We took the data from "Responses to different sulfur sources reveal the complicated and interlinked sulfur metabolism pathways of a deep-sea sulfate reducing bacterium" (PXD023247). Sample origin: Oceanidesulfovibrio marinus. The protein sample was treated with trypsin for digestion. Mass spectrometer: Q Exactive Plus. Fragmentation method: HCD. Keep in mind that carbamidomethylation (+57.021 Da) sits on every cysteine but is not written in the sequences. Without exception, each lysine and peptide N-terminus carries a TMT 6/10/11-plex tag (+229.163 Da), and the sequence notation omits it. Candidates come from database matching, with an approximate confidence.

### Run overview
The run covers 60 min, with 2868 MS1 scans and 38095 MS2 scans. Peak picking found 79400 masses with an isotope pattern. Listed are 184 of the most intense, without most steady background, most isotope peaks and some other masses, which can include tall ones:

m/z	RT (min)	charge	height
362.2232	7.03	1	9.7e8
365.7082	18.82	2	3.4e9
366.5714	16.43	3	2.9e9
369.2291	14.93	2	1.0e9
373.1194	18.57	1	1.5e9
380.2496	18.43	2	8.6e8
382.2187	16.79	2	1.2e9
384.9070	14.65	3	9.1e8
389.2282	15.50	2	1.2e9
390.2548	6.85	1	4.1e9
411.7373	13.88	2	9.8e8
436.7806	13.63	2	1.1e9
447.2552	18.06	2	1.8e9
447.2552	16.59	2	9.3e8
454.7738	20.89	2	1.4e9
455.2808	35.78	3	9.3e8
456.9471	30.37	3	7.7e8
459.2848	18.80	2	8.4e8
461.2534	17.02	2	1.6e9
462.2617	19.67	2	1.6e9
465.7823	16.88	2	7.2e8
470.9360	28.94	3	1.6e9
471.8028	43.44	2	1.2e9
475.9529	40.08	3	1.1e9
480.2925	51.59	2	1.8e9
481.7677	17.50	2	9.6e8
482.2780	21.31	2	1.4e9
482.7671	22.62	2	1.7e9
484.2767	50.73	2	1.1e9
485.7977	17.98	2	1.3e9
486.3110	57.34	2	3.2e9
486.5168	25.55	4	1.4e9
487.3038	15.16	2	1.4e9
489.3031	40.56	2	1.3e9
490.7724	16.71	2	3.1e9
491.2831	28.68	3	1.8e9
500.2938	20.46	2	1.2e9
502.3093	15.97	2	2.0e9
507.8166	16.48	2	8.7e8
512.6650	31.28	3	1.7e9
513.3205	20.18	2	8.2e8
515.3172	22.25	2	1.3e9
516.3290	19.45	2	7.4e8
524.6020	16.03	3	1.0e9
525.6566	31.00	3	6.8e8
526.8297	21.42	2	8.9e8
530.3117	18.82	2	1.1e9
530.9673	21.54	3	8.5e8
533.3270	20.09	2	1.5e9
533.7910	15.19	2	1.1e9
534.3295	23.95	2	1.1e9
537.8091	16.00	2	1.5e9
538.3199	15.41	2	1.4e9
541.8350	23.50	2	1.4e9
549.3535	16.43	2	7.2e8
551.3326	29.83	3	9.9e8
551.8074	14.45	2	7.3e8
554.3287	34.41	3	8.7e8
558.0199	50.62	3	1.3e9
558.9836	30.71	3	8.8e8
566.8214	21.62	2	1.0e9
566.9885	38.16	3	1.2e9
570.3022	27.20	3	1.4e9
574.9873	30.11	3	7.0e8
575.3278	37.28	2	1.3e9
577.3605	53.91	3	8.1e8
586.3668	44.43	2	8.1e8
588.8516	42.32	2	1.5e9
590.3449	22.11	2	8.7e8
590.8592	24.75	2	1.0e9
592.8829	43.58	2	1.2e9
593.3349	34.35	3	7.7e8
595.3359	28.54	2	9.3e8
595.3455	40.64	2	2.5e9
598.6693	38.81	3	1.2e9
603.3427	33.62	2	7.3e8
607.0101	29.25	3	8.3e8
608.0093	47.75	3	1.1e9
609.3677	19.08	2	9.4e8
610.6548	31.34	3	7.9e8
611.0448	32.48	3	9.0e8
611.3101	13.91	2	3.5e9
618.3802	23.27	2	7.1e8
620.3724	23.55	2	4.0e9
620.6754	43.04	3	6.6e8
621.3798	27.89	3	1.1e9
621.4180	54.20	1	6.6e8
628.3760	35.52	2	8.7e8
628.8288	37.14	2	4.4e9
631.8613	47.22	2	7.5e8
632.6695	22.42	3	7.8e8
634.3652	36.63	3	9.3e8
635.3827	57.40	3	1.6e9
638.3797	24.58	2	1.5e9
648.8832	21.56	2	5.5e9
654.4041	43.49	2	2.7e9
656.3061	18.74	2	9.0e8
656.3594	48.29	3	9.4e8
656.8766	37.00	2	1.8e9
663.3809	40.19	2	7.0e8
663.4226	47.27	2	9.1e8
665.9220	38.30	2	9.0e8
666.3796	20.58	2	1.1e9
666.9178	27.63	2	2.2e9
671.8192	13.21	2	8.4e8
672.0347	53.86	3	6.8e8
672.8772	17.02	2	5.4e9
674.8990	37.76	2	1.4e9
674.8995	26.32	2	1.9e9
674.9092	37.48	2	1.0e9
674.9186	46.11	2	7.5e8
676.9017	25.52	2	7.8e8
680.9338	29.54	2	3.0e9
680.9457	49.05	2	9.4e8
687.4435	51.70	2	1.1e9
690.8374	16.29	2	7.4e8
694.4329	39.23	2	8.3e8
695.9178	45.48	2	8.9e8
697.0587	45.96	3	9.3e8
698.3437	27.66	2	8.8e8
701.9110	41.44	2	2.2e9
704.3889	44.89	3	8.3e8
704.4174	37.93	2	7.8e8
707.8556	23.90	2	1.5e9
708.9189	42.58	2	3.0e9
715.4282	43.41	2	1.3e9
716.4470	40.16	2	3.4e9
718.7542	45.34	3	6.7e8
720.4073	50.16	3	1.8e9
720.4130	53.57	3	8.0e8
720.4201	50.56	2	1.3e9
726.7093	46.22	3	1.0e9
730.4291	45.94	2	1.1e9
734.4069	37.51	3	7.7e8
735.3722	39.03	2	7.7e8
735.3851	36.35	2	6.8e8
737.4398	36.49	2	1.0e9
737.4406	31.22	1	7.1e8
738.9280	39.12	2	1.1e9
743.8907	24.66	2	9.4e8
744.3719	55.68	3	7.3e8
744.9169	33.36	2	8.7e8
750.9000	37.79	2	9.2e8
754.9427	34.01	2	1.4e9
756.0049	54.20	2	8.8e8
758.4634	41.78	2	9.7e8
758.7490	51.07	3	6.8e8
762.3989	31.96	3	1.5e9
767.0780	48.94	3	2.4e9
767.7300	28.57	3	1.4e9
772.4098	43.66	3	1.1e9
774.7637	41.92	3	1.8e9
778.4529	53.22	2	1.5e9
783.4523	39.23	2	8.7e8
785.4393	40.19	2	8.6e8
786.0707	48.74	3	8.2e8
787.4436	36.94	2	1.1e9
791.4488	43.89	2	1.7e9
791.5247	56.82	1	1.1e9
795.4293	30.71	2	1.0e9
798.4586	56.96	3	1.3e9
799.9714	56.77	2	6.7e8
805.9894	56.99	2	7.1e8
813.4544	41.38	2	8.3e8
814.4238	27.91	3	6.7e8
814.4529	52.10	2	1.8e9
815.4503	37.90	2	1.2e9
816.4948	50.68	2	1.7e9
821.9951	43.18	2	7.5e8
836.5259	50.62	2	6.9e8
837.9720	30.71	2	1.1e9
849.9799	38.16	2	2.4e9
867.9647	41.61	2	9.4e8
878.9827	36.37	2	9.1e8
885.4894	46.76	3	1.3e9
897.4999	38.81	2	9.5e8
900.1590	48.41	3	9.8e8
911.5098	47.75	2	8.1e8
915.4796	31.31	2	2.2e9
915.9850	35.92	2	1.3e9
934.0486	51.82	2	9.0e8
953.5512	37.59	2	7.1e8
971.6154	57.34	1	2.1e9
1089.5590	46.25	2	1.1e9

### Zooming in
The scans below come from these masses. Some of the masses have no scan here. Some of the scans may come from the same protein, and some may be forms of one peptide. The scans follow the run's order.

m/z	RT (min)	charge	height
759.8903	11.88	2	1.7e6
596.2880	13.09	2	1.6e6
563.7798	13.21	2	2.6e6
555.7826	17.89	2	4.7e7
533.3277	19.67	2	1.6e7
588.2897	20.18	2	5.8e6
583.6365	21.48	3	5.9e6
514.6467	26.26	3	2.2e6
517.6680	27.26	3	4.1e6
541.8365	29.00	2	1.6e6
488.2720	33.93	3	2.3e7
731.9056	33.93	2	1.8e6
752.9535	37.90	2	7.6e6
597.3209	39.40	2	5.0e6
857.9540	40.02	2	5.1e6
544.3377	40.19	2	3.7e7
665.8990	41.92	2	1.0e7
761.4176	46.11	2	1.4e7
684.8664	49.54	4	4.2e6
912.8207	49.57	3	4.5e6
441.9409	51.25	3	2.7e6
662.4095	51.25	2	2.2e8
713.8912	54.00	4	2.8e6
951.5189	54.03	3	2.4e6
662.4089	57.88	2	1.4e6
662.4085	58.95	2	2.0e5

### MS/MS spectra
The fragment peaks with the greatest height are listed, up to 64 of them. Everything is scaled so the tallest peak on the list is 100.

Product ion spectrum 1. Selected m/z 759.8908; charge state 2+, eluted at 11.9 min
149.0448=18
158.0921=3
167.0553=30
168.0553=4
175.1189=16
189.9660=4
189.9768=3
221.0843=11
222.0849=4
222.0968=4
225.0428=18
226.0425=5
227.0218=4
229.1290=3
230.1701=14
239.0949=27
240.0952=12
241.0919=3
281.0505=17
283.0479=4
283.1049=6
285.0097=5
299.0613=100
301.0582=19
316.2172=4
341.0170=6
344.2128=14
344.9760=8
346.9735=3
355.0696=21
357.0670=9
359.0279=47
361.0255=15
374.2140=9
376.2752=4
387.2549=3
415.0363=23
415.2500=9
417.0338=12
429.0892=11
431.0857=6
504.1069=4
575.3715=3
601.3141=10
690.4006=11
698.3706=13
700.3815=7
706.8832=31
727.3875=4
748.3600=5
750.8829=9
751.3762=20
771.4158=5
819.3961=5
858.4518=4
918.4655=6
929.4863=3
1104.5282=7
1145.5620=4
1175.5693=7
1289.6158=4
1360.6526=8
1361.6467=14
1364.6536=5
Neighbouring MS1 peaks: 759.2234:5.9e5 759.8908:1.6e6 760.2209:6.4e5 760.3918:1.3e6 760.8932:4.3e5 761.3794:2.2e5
Annotation: y1 +R 175.12 | y3 +QA 374.21 | y7 748.36 | y8 +A 819.40 | y9 +V 918.47 | y11 +GE 1104.53 | y12 +A 1175.57 | b1 +N 344.21 | b2 +A 415.25 | b4 +GE 601.31 | b5 +V 700.38 | b6 +A 771.42 | b7 +S 858.45 | b8 +A 929.49 | b10 +SE 1145.56 | y1-NH3 158.09 | y2-NH3 229.13 | a1 316.22 | a2 387.25 | precursor-H2O++ 750.88 | precursor-NH3++ 751.38 | intact tag 230.17
Interpretation: NAGEVASASEQAR
Match confidence: 99%

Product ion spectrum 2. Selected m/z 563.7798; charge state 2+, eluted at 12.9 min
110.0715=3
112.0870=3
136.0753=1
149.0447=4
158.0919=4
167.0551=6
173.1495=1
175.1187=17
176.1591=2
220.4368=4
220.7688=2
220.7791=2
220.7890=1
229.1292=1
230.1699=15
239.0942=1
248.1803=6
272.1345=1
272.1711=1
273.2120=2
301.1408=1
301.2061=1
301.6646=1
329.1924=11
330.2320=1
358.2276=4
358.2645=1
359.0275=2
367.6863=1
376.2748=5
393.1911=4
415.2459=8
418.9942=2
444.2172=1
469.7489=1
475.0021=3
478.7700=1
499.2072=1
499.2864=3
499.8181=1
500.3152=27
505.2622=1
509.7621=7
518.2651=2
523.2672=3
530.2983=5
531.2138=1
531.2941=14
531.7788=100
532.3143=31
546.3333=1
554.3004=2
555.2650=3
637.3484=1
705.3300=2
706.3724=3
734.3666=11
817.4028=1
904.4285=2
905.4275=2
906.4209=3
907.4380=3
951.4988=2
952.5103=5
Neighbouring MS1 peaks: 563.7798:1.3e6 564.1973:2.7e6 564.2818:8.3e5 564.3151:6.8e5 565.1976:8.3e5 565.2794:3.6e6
Annotation: y1 +R 175.12 | y3 +M[Oxidation]A 393.19 | b1 +Q 358.23 | b4 +FND 734.37 | y1-NH3 158.09 | y2-NH3 229.13 | y3-CH4SO 329.19 | y4-CH4SO 444.22 | y6-CH4SO 705.33 | b5-CH4SO 817.40 | a1 330.23 | a4 706.37 | precursor-CH4SO++ 531.78 | precursor-NH3++ 555.27 | R-NH3 immonium 112.09 | intact tag 230.17
Interpretation: QFNDM[Oxidation]AR
Match confidence: 90%

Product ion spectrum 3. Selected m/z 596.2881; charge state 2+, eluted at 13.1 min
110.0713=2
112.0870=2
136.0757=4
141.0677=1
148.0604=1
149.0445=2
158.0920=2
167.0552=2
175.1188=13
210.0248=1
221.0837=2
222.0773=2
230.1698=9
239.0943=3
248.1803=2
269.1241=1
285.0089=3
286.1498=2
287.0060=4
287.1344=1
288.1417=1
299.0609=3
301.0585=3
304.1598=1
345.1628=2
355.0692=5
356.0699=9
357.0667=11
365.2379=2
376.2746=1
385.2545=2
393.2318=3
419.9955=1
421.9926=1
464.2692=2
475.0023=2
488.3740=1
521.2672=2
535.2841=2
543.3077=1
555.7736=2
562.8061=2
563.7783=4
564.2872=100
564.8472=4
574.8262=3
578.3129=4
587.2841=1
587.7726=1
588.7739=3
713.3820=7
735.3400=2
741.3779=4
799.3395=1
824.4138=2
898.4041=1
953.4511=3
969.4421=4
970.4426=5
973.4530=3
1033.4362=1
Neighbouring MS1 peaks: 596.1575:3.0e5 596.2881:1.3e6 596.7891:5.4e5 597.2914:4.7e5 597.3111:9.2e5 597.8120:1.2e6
Annotation: y1 +R 175.12 | y2 +E 304.16 | y6 799.34 | b1 +Y 393.23 | b2 +A 464.27 | b3 +N 578.31 | b4 +Y 741.38 | y1-NH3 158.09 | y2-H2O 286.15 | y2-NH3 287.13 | y6-CH4SO 735.34 | b5-CH4SO 824.41 | b6-CH4SO 953.45 | a1 365.24 | a4 713.38 | precursor-CH4SO++ 564.29 | precursor-H2O++ 587.28 | precursor-NH3++ 587.77 | R-NH3 immonium 112.09 | Y immonium 136.08 | intact tag 230.17
Interpretation: YANYM[Oxidation]ER
Match confidence: 99%

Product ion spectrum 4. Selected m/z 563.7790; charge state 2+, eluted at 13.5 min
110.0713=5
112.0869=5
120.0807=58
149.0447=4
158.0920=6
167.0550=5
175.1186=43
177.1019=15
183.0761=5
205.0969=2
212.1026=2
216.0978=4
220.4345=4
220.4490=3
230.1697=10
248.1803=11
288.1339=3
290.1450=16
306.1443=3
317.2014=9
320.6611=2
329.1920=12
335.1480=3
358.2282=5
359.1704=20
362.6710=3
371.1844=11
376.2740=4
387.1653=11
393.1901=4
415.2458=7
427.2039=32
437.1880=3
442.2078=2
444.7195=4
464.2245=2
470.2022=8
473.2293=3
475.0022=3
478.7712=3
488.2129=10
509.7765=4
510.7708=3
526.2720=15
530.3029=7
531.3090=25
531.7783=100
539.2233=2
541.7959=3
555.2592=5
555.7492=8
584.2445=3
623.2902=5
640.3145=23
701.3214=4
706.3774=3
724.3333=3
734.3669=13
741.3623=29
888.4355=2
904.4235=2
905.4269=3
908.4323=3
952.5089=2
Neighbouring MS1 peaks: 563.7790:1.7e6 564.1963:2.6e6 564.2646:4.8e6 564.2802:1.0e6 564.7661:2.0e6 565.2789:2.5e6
Same precursor as scan 2. Shared peaks include scan 2's b1, b4, y1 and y3.
Annotation: y1 +R 175.12 | y3 +M[Oxidation]A 393.19 | b1 +Q 358.23 | b4 +FND 734.37 | y1-NH3 158.09 | y3-CH4SO 329.19 | b6-CH4SO 888.44 | a4 706.38 | precursor-CH4SO++ 531.78 | precursor-NH3++ 555.26 | R-NH3 immonium 112.09 | F immonium 120.08 | intact tag 230.17
Interpretation: QFNDM[Oxidation]AR
Match confidence: 95%

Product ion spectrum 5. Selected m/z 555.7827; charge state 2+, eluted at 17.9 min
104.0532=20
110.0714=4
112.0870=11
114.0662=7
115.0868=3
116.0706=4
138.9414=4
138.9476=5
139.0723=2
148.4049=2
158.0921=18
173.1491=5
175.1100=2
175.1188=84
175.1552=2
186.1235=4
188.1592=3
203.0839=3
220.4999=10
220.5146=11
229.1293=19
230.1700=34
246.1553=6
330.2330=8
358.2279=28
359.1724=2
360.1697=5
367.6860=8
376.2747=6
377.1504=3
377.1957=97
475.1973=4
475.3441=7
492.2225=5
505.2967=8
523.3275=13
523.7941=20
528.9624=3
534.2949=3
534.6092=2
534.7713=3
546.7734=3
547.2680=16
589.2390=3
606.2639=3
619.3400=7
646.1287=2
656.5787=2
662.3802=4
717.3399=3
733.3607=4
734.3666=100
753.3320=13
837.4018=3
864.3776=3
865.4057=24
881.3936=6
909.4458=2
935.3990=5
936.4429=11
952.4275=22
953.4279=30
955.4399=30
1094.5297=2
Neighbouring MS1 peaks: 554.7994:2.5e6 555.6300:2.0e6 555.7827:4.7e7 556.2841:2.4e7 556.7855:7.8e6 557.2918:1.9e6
Against scan 4, this peptide measures about 15.99 Da lighter. Recurring here: scan 4's b1, b4 and y1. Moved by the same mass: that scan's y3 to 377.20.
Annotation: y1 +R 175.12 | y2 +A 246.16 | y3 +M 377.20 | y4 +D 492.22 | y5 +N 606.26 | y6 +F 753.33 | b1 +Q 358.23 | b2 +F 505.30 | b3 +N 619.34 | b4 +D 734.37 | b5 +M 865.41 | b6 +A 936.44 | y1-NH3 158.09 | y2-NH3 229.13 | y3-NH3 360.17 | y4-NH3 475.20 | y5-NH3 589.24 | b4-NH3 717.34 | a1 330.23 | precursor-H2O++ 546.77 | precursor-NH3++ 547.27 | internal MA 203.08 | M immonium 104.05 | R-NH3 immonium 112.09 | intact tag 230.17
Interpretation: QFNDMAR
Match confidence: 99%

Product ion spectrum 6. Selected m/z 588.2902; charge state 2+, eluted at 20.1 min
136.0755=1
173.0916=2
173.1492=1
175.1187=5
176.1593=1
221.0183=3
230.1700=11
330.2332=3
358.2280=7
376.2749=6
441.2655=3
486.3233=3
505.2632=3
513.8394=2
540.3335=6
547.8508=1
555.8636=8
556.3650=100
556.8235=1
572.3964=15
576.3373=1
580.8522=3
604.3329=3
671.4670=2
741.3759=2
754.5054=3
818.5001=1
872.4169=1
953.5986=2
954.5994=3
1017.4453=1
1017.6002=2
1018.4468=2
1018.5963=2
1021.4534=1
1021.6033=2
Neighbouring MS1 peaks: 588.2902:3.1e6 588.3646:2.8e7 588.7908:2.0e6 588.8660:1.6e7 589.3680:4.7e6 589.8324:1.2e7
Annotation: y1 +R 175.12 | b4 741.38 | b5 +M 872.42 | Y immonium 136.08 | intact tag 230.17
Interpretation: YANYMER
Match confidence: 90%

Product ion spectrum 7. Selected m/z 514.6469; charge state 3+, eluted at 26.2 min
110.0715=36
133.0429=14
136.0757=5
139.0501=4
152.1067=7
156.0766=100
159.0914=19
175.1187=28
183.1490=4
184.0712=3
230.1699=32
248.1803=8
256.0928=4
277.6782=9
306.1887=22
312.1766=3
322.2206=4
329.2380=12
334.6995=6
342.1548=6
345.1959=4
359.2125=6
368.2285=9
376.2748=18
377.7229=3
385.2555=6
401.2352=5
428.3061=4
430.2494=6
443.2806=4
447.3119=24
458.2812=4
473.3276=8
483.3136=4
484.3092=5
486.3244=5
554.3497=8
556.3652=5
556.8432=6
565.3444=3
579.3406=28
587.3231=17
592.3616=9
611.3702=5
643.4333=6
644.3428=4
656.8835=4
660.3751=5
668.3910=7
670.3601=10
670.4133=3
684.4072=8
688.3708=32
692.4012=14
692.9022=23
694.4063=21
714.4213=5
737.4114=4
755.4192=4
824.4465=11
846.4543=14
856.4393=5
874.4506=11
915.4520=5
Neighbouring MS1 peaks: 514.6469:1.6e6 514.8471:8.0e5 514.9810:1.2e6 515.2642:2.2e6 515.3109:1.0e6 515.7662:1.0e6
Annotation: y1 +R 175.12 | y3 +PI 385.26 | y5++ +LK 428.31 | y7++ +PC 556.84 | y8++ +A 592.36 | b1 +E 359.21 | b2 +A 430.25 | b6++ 579.34 | b8++ +PI 684.41 | y3-NH3 368.23 | C(cam) immonium 133.04 | intact tag 230.17
Interpretation: EAPCLKPIR
Match confidence: 99%

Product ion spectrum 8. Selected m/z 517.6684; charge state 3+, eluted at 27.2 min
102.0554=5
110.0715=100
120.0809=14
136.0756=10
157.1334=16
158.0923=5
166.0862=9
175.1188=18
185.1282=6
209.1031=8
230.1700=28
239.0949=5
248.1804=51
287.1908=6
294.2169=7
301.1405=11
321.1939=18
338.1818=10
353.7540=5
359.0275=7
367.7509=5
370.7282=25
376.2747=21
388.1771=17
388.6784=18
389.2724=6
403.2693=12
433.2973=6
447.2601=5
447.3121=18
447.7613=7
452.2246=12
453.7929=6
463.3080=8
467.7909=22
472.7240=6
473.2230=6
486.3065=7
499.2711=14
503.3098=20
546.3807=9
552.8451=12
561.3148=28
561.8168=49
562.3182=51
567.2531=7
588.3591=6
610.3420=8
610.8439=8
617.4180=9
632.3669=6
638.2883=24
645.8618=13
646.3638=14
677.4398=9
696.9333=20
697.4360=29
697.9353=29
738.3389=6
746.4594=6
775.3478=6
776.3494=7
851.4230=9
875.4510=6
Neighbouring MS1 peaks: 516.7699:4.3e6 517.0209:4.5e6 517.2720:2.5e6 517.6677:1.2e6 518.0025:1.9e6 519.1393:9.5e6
Annotation: y1 +K 376.27 | y2 +A 447.31 | y3 +V 546.38 | y4 +A 617.42 | y5 +E 746.46 | b1++ +K 294.22 | b2++ +F 367.75 | b3++ +A 403.27 | b4++ +E 467.79 | b5++ +A 503.31 | b6++ +V 552.85 | b7++ +A 588.36 | E immonium 102.06 | F immonium 120.08 | intact tag 230.17
Interpretation: KFAEAVAK
Match confidence: 99%

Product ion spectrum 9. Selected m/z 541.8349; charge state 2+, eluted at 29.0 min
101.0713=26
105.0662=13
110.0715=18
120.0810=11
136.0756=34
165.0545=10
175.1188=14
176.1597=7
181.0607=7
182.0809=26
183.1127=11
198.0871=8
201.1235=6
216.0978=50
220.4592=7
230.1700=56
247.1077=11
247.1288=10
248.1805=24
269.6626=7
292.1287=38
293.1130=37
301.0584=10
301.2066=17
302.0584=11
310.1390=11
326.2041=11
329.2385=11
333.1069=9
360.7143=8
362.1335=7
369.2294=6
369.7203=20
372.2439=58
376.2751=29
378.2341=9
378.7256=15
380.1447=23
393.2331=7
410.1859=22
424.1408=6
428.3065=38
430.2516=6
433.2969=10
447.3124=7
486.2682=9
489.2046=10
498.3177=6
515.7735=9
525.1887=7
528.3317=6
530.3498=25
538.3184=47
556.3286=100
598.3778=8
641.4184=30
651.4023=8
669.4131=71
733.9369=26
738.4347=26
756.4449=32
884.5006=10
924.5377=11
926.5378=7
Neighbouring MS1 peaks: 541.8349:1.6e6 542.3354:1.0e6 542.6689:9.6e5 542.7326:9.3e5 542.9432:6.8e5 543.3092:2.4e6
Annotation: nothing assigned
Interpretation: not identified

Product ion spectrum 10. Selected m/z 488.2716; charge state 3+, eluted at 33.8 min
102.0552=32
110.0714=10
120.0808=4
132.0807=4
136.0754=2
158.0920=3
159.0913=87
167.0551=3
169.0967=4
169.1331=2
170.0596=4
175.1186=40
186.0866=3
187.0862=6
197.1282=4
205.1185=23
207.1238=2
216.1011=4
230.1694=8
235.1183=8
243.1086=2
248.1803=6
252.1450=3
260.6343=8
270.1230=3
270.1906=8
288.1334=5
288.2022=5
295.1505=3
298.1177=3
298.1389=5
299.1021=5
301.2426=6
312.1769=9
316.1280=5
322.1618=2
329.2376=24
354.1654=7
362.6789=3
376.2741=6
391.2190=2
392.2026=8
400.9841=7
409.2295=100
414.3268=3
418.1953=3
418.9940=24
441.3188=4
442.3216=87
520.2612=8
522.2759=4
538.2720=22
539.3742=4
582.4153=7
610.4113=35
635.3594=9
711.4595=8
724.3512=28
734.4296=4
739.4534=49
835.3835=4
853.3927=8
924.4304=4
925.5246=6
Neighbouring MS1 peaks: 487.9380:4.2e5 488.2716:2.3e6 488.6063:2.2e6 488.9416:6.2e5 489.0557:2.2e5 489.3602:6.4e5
Annotation: y1 +R 175.12 | y2 +H 312.18 | y3 +P 409.23 | y3++ 205.12 | y4 +E 538.27 | y5 +W 724.35 | y5++ 362.68 | y6 +E 853.39 | y7 +A 924.43 | b1 +V 329.24 | b2 +L 442.32 | b3 +P 539.37 | b4 +A 610.41 | b5 +E 739.45 | b6 +W 925.52 | y1-NH3 158.09 | y2-NH3 295.15 | y3-H2O 391.22 | y3-NH3 392.20 | y4-H2O 520.26 | y4-H2O++ 260.63 | y5-NH3++ 354.17 | y6-H2O 835.38 | y6-H2O++ 418.20 | a1 301.24 | a2 414.33 | a4 582.42 | a5 711.46 | internal PA 169.10 | internal PH-CO 207.12 | internal PH 235.12 | internal EW-CO 288.13 | internal EW-H2O 298.12 | internal PAE 298.14 | internal EW 316.13 | E immonium 102.06 | H immonium 110.07 | W immonium 159.09 | intact tag 230.17
Interpretation: VLPAEWEPHR
Match confidence: 99%

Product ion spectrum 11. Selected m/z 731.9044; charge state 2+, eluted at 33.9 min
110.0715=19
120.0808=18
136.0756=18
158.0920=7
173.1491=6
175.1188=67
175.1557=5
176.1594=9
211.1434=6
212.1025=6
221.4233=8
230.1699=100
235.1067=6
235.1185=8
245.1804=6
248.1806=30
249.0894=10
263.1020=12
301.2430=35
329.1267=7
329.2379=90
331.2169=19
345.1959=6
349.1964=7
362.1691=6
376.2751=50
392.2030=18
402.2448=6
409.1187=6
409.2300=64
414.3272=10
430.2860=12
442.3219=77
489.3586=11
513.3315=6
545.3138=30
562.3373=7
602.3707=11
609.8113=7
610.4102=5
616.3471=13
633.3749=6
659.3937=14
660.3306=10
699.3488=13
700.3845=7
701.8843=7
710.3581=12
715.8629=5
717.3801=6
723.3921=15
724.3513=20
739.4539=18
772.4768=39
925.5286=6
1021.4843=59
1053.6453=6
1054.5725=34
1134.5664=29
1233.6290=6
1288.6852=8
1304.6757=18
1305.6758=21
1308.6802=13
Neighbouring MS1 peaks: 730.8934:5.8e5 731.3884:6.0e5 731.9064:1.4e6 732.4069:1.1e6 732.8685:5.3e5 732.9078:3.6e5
The same neutral mass as scan 10, at another charge and at about the same time. Recurring here: scan 10's b1, b2, b4, b5, b6, y1, y3 and y5.
Annotation: y1 +R 175.12 | y3 +PH 409.23 | y5 +WE 724.35 | y8 +PAE 1021.48 | y9 +L 1134.57 | b1 +V 329.24 | b2 +L 442.32 | b4 +PA 610.41 | b5 +E 739.45 | b6 +W 925.53 | b7 +E 1054.57 | b9 +PH 1288.69 | y1-NH3 158.09 | y3-NH3 392.20 | a1 301.24 | a2 414.33 | precursor-NH3++ 723.39 | internal LP 211.14 | internal PH 235.12 | H immonium 110.07 | intact tag 230.17
Interpretation: VLPAEWEPHR
Match confidence: 99%

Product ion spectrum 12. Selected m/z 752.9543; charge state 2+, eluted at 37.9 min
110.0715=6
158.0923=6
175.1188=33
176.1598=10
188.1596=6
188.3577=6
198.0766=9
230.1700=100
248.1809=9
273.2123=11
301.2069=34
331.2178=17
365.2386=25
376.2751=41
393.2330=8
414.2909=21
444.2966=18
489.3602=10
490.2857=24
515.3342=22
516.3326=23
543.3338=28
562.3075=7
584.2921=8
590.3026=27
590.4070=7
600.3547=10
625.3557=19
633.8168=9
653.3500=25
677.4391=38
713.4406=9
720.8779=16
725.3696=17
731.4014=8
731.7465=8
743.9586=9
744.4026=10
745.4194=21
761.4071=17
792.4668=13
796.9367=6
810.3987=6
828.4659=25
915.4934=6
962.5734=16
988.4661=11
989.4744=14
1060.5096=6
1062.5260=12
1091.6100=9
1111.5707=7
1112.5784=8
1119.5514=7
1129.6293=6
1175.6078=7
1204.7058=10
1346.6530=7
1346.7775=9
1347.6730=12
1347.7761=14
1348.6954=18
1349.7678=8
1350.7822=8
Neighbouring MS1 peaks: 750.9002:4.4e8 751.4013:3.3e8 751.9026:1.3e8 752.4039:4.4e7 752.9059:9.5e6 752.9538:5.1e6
Annotation: y1 +K 376.28 | y2 +L 489.36 | y3 +T 590.41 | y4 +S 677.44 | y5 +D 792.47 | y7 +GI 962.57 | y8 +E 1091.61 | y9 +L 1204.71 | b1 +A 301.21 | b2 +L 414.29 | b3 +E 543.33 | b4 +G 600.35 | b5 +I 713.44 | b6 +D 828.47 | b7 +S 915.49 | b9 +TL 1129.63 | a1 273.21 | a3 515.33 | intact tag 230.17
Interpretation: ALEGIDSTLK
Match confidence: 99%

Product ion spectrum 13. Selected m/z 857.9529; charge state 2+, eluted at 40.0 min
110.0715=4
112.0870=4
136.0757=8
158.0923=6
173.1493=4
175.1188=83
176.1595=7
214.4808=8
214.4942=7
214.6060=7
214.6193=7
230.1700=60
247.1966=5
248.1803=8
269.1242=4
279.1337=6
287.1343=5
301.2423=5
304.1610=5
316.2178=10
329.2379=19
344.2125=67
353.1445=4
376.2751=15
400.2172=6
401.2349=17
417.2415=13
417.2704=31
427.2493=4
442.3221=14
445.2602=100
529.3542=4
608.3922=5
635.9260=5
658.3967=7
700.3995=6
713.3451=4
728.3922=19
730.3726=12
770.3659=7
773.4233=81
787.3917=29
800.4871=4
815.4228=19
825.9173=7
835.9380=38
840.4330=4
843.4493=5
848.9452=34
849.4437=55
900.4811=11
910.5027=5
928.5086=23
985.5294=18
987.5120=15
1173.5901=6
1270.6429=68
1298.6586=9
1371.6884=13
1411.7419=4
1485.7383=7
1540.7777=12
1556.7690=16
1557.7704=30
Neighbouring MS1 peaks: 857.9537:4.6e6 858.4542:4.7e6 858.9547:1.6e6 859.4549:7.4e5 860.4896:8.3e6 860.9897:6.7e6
Annotation: y1 +R 175.12 | y2 +E 304.16 | y3 +L 417.24 | y6 +PSE 730.37 | y7 +G 787.39 | y8 +L 900.48 | y9 +S 987.51 | y10 +W 1173.59 | y11 +P 1270.64 | y12 +T 1371.69 | b1 +N 344.21 | b2 +T 445.26 | b4 +PW 728.39 | b5 +S 815.42 | b6 +L 928.51 | b7 +G 985.53 | b10 +PSE 1298.66 | b11 +L 1411.74 | b12 +E 1540.78 | y1-NH3 158.09 | y2-NH3 287.13 | y3-NH3 400.22 | y6-NH3 713.35 | y7-NH3 770.37 | b2-H2O 427.25 | b6-H2O 910.50 | a1 316.22 | a4 700.40 | precursor-H2O++ 848.95 | precursor-NH3++ 849.44 | R-NH3 immonium 112.09 | intact tag 230.17
Interpretation: NTPWSLGPSELER
Match confidence: 99%

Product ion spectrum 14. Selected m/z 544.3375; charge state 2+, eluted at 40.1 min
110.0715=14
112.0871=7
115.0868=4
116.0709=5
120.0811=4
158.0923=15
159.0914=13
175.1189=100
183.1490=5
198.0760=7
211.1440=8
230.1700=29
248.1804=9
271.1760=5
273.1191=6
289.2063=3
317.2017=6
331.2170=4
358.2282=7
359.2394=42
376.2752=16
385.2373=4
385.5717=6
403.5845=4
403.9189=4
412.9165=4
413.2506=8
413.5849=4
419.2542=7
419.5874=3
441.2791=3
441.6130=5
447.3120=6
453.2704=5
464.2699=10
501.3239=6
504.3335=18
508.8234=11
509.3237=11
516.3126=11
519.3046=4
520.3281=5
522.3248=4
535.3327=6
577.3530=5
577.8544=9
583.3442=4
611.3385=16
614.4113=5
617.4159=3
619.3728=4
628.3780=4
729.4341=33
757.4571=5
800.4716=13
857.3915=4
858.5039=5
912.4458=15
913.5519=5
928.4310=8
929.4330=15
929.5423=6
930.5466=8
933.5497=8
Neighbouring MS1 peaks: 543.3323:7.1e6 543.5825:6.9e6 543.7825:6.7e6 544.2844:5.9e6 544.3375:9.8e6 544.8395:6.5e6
Annotation: y1 +R 175.12 | y3 +AL 359.24 | y7 757.46 | b1 +T 331.22 | b3 +GL 501.32 | b4 +L 614.41 | b5 +D 729.43 | b6 +A 800.47 | b7 +L 913.55 | y1-NH3 158.09 | y2-NH3 271.18 | precursor-H2O++ 535.33 | R-NH3 immonium 112.09 | intact tag 230.17
Interpretation: TGLLDALR
Match confidence: 99%

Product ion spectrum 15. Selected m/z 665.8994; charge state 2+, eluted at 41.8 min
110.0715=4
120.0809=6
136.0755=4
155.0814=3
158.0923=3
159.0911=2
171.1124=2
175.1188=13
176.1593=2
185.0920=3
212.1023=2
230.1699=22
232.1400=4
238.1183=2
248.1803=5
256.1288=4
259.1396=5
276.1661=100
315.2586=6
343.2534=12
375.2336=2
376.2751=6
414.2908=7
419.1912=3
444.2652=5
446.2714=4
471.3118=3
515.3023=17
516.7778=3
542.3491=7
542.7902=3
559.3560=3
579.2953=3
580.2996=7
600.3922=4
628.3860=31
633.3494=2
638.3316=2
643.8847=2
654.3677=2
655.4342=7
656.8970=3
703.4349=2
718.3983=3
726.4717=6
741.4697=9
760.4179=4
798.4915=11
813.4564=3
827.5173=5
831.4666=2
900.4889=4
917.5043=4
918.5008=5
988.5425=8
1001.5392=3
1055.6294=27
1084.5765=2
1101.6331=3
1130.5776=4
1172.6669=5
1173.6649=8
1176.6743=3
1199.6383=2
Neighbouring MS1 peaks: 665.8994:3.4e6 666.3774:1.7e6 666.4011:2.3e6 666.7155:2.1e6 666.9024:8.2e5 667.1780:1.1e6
Annotation: y1 +R 175.12 | y2 +T 276.17 | y9 917.50 | y10 +A 988.54 | b1 +L 343.25 | b2 +A 414.29 | b3 +G 471.31 | b4 +A 542.35 | b5 +L 655.43 | b6 +A 726.47 | b7 +T 827.52 | b9 +LD 1055.63 | y1-NH3 158.09 | y2-NH3 259.14 | a1 315.26 | precursor-H2O++ 656.90 | intact tag 230.17 | y9 isotope 918.50
Interpretation: LAGALATLDTR
Match confidence: 99%

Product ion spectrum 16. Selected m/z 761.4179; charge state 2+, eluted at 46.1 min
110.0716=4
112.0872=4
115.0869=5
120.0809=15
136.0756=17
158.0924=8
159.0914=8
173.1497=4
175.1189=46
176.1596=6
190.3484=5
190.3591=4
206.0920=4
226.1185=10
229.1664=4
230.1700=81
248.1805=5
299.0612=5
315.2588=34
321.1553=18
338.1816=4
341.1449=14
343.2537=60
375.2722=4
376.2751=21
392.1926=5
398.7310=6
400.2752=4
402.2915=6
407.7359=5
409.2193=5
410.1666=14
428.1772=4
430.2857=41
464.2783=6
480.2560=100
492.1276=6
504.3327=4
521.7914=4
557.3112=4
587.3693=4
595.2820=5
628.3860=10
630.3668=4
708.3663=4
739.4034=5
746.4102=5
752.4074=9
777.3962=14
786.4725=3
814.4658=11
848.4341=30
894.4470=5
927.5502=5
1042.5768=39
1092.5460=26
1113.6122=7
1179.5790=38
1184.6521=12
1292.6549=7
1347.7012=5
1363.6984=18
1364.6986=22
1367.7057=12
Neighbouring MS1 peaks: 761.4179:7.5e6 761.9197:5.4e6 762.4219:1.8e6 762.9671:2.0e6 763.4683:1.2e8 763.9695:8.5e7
Annotation: y1 +R 175.12 | y2 +Y 338.18 | y3 +A 409.22 | y4 +A 480.26 | y5 +D 595.28 | y6 +L 708.37 | y7 +W 894.45 | y9 +PT 1092.55 | y10 +S 1179.58 | b1 +I 343.25 | b2 +S 430.29 | b4 +PT 628.39 | b5 +W 814.47 | b6 +L 927.55 | b7 +D 1042.58 | b8 +A 1113.61 | b9 +A 1184.65 | b10 +Y 1347.70 | y1-NH3 158.09 | y2-NH3 321.16 | y3-NH3 392.19 | a1 315.26 | a2 402.29 | a5 786.47 | precursor-H2O++ 752.41 | R-NH3 immonium 112.09 | Y immonium 136.08 | W immonium 159.09 | intact tag 230.17
Interpretation: ISPTWLDAAYR
Match confidence: 99%

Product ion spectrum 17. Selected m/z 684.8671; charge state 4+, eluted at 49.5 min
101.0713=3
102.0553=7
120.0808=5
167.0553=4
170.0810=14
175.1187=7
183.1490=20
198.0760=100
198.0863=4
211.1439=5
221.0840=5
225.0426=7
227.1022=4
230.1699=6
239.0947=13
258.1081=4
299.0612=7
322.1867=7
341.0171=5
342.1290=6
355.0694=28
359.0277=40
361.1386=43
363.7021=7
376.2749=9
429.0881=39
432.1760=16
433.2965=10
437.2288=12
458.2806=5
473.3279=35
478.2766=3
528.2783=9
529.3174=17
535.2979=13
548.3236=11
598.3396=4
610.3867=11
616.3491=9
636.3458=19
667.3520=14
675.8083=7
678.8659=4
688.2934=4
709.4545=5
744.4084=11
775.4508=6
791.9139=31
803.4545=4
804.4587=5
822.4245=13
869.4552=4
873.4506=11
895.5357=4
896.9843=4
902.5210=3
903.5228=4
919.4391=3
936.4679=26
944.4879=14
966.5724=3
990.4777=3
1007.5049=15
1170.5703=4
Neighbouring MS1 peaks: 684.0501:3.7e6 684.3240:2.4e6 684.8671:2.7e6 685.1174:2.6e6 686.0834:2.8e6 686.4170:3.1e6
Annotation: y1 +K 376.27 | y2 +P 473.33 | y3 +H 610.39 | y4 +V 709.45 | y5 +W 895.54 | y6 +A 966.57 | y9++ +DFQ 678.87 | y11++ +PE 791.91 | y11+++ 528.28 | y13++ +PI 896.98 | b2 +DL 458.28 | b3 +A 529.32 | b4 +S 616.35 | b5 +Q 744.41 | b6 +E 873.45 | b7 +A 944.49 | b4-H2O 598.34 | internal PED 342.13 | internal PEDFQA 688.29 | Q immonium 101.07 | E immonium 102.06 | F immonium 120.08 | intact tag 230.17
Interpretation: DLASQEAPIPEDFQAWVHPK
Match confidence: 99%

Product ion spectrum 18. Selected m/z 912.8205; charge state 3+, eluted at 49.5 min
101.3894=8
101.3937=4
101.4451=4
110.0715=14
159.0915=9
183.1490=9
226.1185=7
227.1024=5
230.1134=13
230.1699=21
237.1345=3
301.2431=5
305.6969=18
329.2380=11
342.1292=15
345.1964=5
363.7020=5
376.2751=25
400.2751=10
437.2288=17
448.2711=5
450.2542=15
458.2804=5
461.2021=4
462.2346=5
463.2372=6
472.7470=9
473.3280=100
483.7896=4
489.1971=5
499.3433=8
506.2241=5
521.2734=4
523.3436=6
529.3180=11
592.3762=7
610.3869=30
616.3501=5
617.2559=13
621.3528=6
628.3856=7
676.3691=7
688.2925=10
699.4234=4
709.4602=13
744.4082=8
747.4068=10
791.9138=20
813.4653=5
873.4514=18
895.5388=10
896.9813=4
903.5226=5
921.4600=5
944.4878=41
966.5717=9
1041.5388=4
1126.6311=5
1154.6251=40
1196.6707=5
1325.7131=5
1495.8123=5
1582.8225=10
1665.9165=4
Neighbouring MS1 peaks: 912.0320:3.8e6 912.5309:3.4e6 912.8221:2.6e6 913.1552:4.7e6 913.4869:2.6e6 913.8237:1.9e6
The same neutral mass as scan 17, at another charge and at about the same time. The peaks in common include scan 17's y1, y2, y3, y4, y5, y6, y11++ and y13++.
Annotation: y1 +K 376.28 | y2 +P 473.33 | y3 +H 610.39 | y3++ 305.70 | y4 +V 709.46 | y5 +W 895.54 | y5++ 448.27 | y6 +A 966.57 | y6++ 483.79 | y8++ +FQ 621.35 | y11 +PED 1582.82 | y11++ 791.91 | y13++ +PI 896.98 | b1 +D 345.20 | b2 +L 458.28 | b3 +A 529.32 | b4 +S 616.35 | b5 +Q 744.41 | b6 +E 873.45 | b7 +A 944.49 | b8 +P 1041.54 | b9 +I 1154.63 | y3-H2O 592.38 | a9 1126.63 | internal PE 227.10 | internal VH 237.13 | internal PED 342.13 | internal PEDF 489.20 | internal PEDFQ 617.26 | internal PEDFQA 688.29 | H immonium 110.07 | W immonium 159.09 | intact tag 230.17
Interpretation: DLASQEAPIPEDFQAWVHPK
Match confidence: 99%

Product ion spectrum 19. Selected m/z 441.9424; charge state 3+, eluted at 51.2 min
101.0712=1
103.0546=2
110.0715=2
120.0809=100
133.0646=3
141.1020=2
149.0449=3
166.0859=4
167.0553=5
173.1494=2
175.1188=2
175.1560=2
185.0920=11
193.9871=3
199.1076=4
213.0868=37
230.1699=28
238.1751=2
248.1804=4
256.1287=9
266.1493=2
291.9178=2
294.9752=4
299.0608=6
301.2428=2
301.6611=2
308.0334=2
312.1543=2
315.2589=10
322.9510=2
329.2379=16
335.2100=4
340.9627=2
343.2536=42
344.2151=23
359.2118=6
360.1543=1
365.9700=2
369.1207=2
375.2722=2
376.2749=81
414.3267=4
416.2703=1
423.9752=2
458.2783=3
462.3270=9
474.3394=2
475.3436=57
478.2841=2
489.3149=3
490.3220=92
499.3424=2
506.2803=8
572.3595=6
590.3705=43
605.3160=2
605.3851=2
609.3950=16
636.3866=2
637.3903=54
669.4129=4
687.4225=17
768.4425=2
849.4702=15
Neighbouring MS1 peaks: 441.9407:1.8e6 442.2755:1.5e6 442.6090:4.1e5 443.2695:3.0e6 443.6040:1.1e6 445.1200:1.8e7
Annotation: y1 +K 376.27 | y2 +V 475.34 | y2++ 238.18 | y3 +D 590.37 | y4 +P 687.42 | y4++ 344.22 | b1 +L 343.25 | b2 +F 490.32 | b3 +F 637.39 | b5 +PD 849.47 | y3-H2O 572.36 | y4-H2O 669.41 | y4-H2O++ 335.21 | a1 315.26 | a2 462.33 | a3 609.40 | internal PD-CO 185.09 | internal PD 213.09 | internal PDV 312.15 | internal FPD 360.15 | F immonium 120.08 | intact tag 230.17
Interpretation: LFFPDVK
Match confidence: 99%

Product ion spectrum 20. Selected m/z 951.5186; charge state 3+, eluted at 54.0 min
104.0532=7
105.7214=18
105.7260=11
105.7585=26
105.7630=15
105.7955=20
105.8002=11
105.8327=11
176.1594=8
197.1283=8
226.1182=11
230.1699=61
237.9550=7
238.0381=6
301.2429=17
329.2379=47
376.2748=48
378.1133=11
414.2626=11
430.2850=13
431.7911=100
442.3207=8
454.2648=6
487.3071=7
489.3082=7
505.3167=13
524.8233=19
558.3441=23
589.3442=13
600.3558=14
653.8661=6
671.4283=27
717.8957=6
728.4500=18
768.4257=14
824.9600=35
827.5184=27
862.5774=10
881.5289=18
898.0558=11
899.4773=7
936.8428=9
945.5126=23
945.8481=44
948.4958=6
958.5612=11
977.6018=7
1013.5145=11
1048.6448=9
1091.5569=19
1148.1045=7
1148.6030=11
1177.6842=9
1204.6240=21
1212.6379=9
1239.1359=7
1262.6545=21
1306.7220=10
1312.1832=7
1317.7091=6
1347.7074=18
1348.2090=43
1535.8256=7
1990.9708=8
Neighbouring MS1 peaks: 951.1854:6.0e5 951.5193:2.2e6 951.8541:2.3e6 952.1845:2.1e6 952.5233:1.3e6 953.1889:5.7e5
Annotation: y1 +K 376.27 | y2 +E 505.32 | y3 +K 862.58 | y3++ 431.79 | y4 +D 977.60 | y4++ 489.31 | y5 +A 1048.64 | y5++ 524.82 | y6 +E 1177.68 | y6++ 589.34 | y7 +E 1306.72 | y7++ 653.87 | y8++ +Q 717.90 | y9 +T 1535.83 | y9++ 768.43 | y10++ +L 824.96 | y13++ +MMD 1013.51 | y15++ +GV 1091.56 | y16++ +I 1148.10 | y19++ +TGA 1262.65 | b1 +V 329.24 | b2 +T 430.29 | b3 +G 487.31 | b4 +A 558.34 | b5 +I 671.43 | b6 +G 728.45 | b7 +V 827.52 | b8 +M 958.56 | b10 +MD 1204.62 | b11 +L 1317.71 | b17 1990.97 | b19++ +KE 1239.14 | a1 301.24 | precursor-H2O+++ 945.51 | precursor-NH3+++ 945.85 | internal MMD 378.11 | M immonium 104.05 | intact tag 230.17 | y16++ isotope 1148.60
Interpretation: VTGAIGVMMDLTQEEADKEK
Match confidence: 99%

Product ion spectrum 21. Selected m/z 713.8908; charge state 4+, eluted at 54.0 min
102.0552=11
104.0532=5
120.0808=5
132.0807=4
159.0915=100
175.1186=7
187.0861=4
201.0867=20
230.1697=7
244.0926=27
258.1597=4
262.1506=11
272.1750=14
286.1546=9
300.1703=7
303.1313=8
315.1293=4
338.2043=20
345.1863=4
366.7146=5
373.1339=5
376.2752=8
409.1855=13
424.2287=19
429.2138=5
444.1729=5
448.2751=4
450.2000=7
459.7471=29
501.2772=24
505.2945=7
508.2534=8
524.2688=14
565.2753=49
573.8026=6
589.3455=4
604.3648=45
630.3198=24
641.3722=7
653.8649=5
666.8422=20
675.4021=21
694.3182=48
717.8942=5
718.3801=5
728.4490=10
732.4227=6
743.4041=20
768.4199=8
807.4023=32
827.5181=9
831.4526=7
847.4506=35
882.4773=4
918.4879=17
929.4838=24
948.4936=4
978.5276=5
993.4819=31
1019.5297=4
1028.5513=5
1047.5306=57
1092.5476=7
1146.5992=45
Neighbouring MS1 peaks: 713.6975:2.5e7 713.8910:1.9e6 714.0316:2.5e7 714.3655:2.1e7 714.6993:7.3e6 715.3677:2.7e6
Same neutral mass as scan 20, in a different charge state and at about the same time. Shared peaks include scan 20's b6, b7, y1, y6++, y7++, y8++ and y9++.
Annotation: y1 +K 376.28 | y6++ 589.35 | y7++ +E 653.86 | y8++ +Q 717.89 | y9++ +T 768.42 | y11++ +DL 882.48 | b6 728.45 | b7 +V 827.52 | E immonium 102.06 | M immonium 104.05 | intact tag 230.17
Interpretation: VTGAIGVMMDLTQEEADKEK
Match confidence: 90%
Further peaks fit a co-eluting peptide: AFGVAGDAEVWLEGVM[Oxidation]SR [z=3] - y1 175.12 | y2 262.15 | y3 409.19 | b2 448.28 | b3 505.29 | y4 508.25 | y5 565.28 | b4 604.36 | b5 675.40 | y6 694.32 | b6 732.42 | y7 807.40 | b7 847.45 | b8 918.49 | y8 993.48 | b9 1047.53 | y9 1092.55 | b10 1146.60

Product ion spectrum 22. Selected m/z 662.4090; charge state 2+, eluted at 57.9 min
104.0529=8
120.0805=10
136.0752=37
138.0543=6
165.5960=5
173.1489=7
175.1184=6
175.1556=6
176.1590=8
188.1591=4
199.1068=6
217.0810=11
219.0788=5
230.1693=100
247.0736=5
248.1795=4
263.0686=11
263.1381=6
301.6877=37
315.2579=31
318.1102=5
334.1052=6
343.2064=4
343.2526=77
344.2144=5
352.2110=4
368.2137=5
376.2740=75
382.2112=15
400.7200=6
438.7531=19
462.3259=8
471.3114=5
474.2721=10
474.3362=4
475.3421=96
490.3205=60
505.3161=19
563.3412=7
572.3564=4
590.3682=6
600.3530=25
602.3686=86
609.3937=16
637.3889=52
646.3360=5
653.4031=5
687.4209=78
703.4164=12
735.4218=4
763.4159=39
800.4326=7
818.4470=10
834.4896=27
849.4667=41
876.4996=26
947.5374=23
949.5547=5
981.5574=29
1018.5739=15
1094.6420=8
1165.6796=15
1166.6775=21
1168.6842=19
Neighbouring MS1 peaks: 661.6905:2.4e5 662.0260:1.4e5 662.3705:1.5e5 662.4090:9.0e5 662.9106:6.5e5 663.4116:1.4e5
The same neutral mass as scan 19, in a different charge state, but 7 min later. The peaks in common include scan 19's b2, b3, b5, y1, y2, y3, y4 and y4++.
Annotation: y1 +K 376.27 | y2 +V 475.34 | y3 +D 590.37 | y4 +P 687.42 | y4++ 344.21 | y5 +F 834.49 | y6 +F 981.56 | b1 +L 343.25 | b2 +F 490.32 | b3 +F 637.39 | b5 +PD 849.47 | y3-H2O 572.36 | a1 315.26 | a2 462.33 | a3 609.39 | precursor-H2O++ 653.40 | F immonium 120.08 | intact tag 230.17
Interpretation: LFFPDVK
Match confidence: 99%

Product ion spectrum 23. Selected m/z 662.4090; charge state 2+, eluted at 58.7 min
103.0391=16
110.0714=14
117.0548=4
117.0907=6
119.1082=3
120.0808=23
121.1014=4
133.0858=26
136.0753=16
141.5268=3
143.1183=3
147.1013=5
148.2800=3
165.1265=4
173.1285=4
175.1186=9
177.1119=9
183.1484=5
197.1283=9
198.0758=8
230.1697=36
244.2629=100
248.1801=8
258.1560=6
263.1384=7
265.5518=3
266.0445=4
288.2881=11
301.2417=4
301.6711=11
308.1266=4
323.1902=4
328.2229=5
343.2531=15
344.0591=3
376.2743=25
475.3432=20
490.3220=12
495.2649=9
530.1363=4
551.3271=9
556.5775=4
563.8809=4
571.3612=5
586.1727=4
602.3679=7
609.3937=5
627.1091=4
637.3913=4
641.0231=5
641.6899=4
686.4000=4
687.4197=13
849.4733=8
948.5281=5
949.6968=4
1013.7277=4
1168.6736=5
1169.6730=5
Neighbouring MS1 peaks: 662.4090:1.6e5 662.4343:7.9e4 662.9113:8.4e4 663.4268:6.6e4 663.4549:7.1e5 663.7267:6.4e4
The same precursor as scan 22. Shared peaks include scan 22's b1, b2, b3, b5, y1, y2 and y4.
Annotation: y1 +K 376.27 | y2 +V 475.34 | y4 +PD 687.42 | b1 +L 343.25 | b2 +F 490.32 | b3 +F 637.39 | b5 +PD 849.47 | b6 +V 948.53 | a3 609.39 | F immonium 120.08 | intact tag 230.17
Interpretation: LFFPDVK
Match confidence: 95%

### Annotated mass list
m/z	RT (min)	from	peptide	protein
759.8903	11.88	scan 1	NAGEVASASEQAR	Chemotaxis protein (A0A6P1ZE19)
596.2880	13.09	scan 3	YANYM[Oxidation]ER	Tetratricopeptide repeat protein (A0A6P1ZE75)
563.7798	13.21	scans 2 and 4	QFNDM[Oxidation]AR	Glucosylglycerol-phosphate synthase (A0A6P1ZLR7)
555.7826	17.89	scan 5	QFNDMAR	Glucosylglycerol-phosphate synthase (A0A6P1ZLR7)
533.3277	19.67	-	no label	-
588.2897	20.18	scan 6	YANYMER	Tetratricopeptide repeat protein (A0A6P1ZE75)
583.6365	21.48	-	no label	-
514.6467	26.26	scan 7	EAPCLKPIR	Uncharacterized protein (A0ABX6NHV0)
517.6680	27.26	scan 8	KFAEAVAK	Glucosylglycerol-phosphate synthase (A0A6P1ZLR7)
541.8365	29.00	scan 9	no label	-
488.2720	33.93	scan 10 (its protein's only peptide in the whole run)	VLPAEWEPHR	Agmatine deiminase family protein (A0ABX6NKN5) (rests on one peptide)
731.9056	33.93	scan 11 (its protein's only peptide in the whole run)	VLPAEWEPHR	Agmatine deiminase family protein (A0ABX6NKN5) (rests on one peptide)
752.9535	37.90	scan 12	ALEGIDSTLK	Tetratricopeptide repeat protein (A0A6P1ZE75)
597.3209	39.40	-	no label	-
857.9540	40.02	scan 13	NTPWSLGPSELER	Chemotaxis protein (A0A6P1ZE19)
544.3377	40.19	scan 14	TGLLDALR	Uncharacterized protein (A0ABX6NHV0)
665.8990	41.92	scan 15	LAGALATLDTR	Chemotaxis protein (A0A6P1ZE19)
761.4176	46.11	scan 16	ISPTWLDAAYR	Tetratricopeptide repeat protein (A0A6P1ZE75)
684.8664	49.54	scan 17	DLASQEAPIPEDFQAWVHPK	Tetratricopeptide repeat protein (A0A6P1ZE75)
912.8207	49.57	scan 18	DLASQEAPIPEDFQAWVHPK	Tetratricopeptide repeat protein (A0A6P1ZE75)
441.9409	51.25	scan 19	LFFPDVK	Glucosylglycerol-phosphate synthase (A0A6P1ZLR7)
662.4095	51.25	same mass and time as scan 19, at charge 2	LFFPDVK	Glucosylglycerol-phosphate synthase (A0A6P1ZLR7)
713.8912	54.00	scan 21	VTGAIGVMMDLTQEEADKEK	Chemotaxis protein (A0A6P1ZE19)
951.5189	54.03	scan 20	VTGAIGVMMDLTQEEADKEK	Chemotaxis protein (A0A6P1ZE19)
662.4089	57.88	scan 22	LFFPDVK	Glucosylglycerol-phosphate synthase (A0A6P1ZLR7)
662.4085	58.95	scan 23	LFFPDVK	Glucosylglycerol-phosphate synthase (A0A6P1ZLR7)

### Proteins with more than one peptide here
- Scans 1, 13, 15, 20 and 21: 4 peptides of Chemotaxis protein (DQK91_13875, A0A6P1ZE19). These scans cover residues 364-383, 450-462, 489-499 and 763-775 of its 783 residues.
- Scans 2, 4, 5, 8, 19, 22 and 23: 3 peptides of Glucosylglycerol-phosphate synthase (DQK91_06825, A0A6P1ZLR7). These scans cover residues 125-132, 213-219 and 249-255 of its 504 residues.
- Scans 3, 6, 12, 16, 17 and 18: 4 peptides of Tetratricopeptide repeat protein (DQK91_15020, A0A6P1ZE75). These scans cover residues 110-129, 387-396, 555-565 and 701-707 of its 872 residues.
- Scans 7 and 14: 2 peptides of Uncharacterized protein (E8L03_15310, A0ABX6NHV0). These scans cover residues 176-183 and 260-268 of its 355 residues.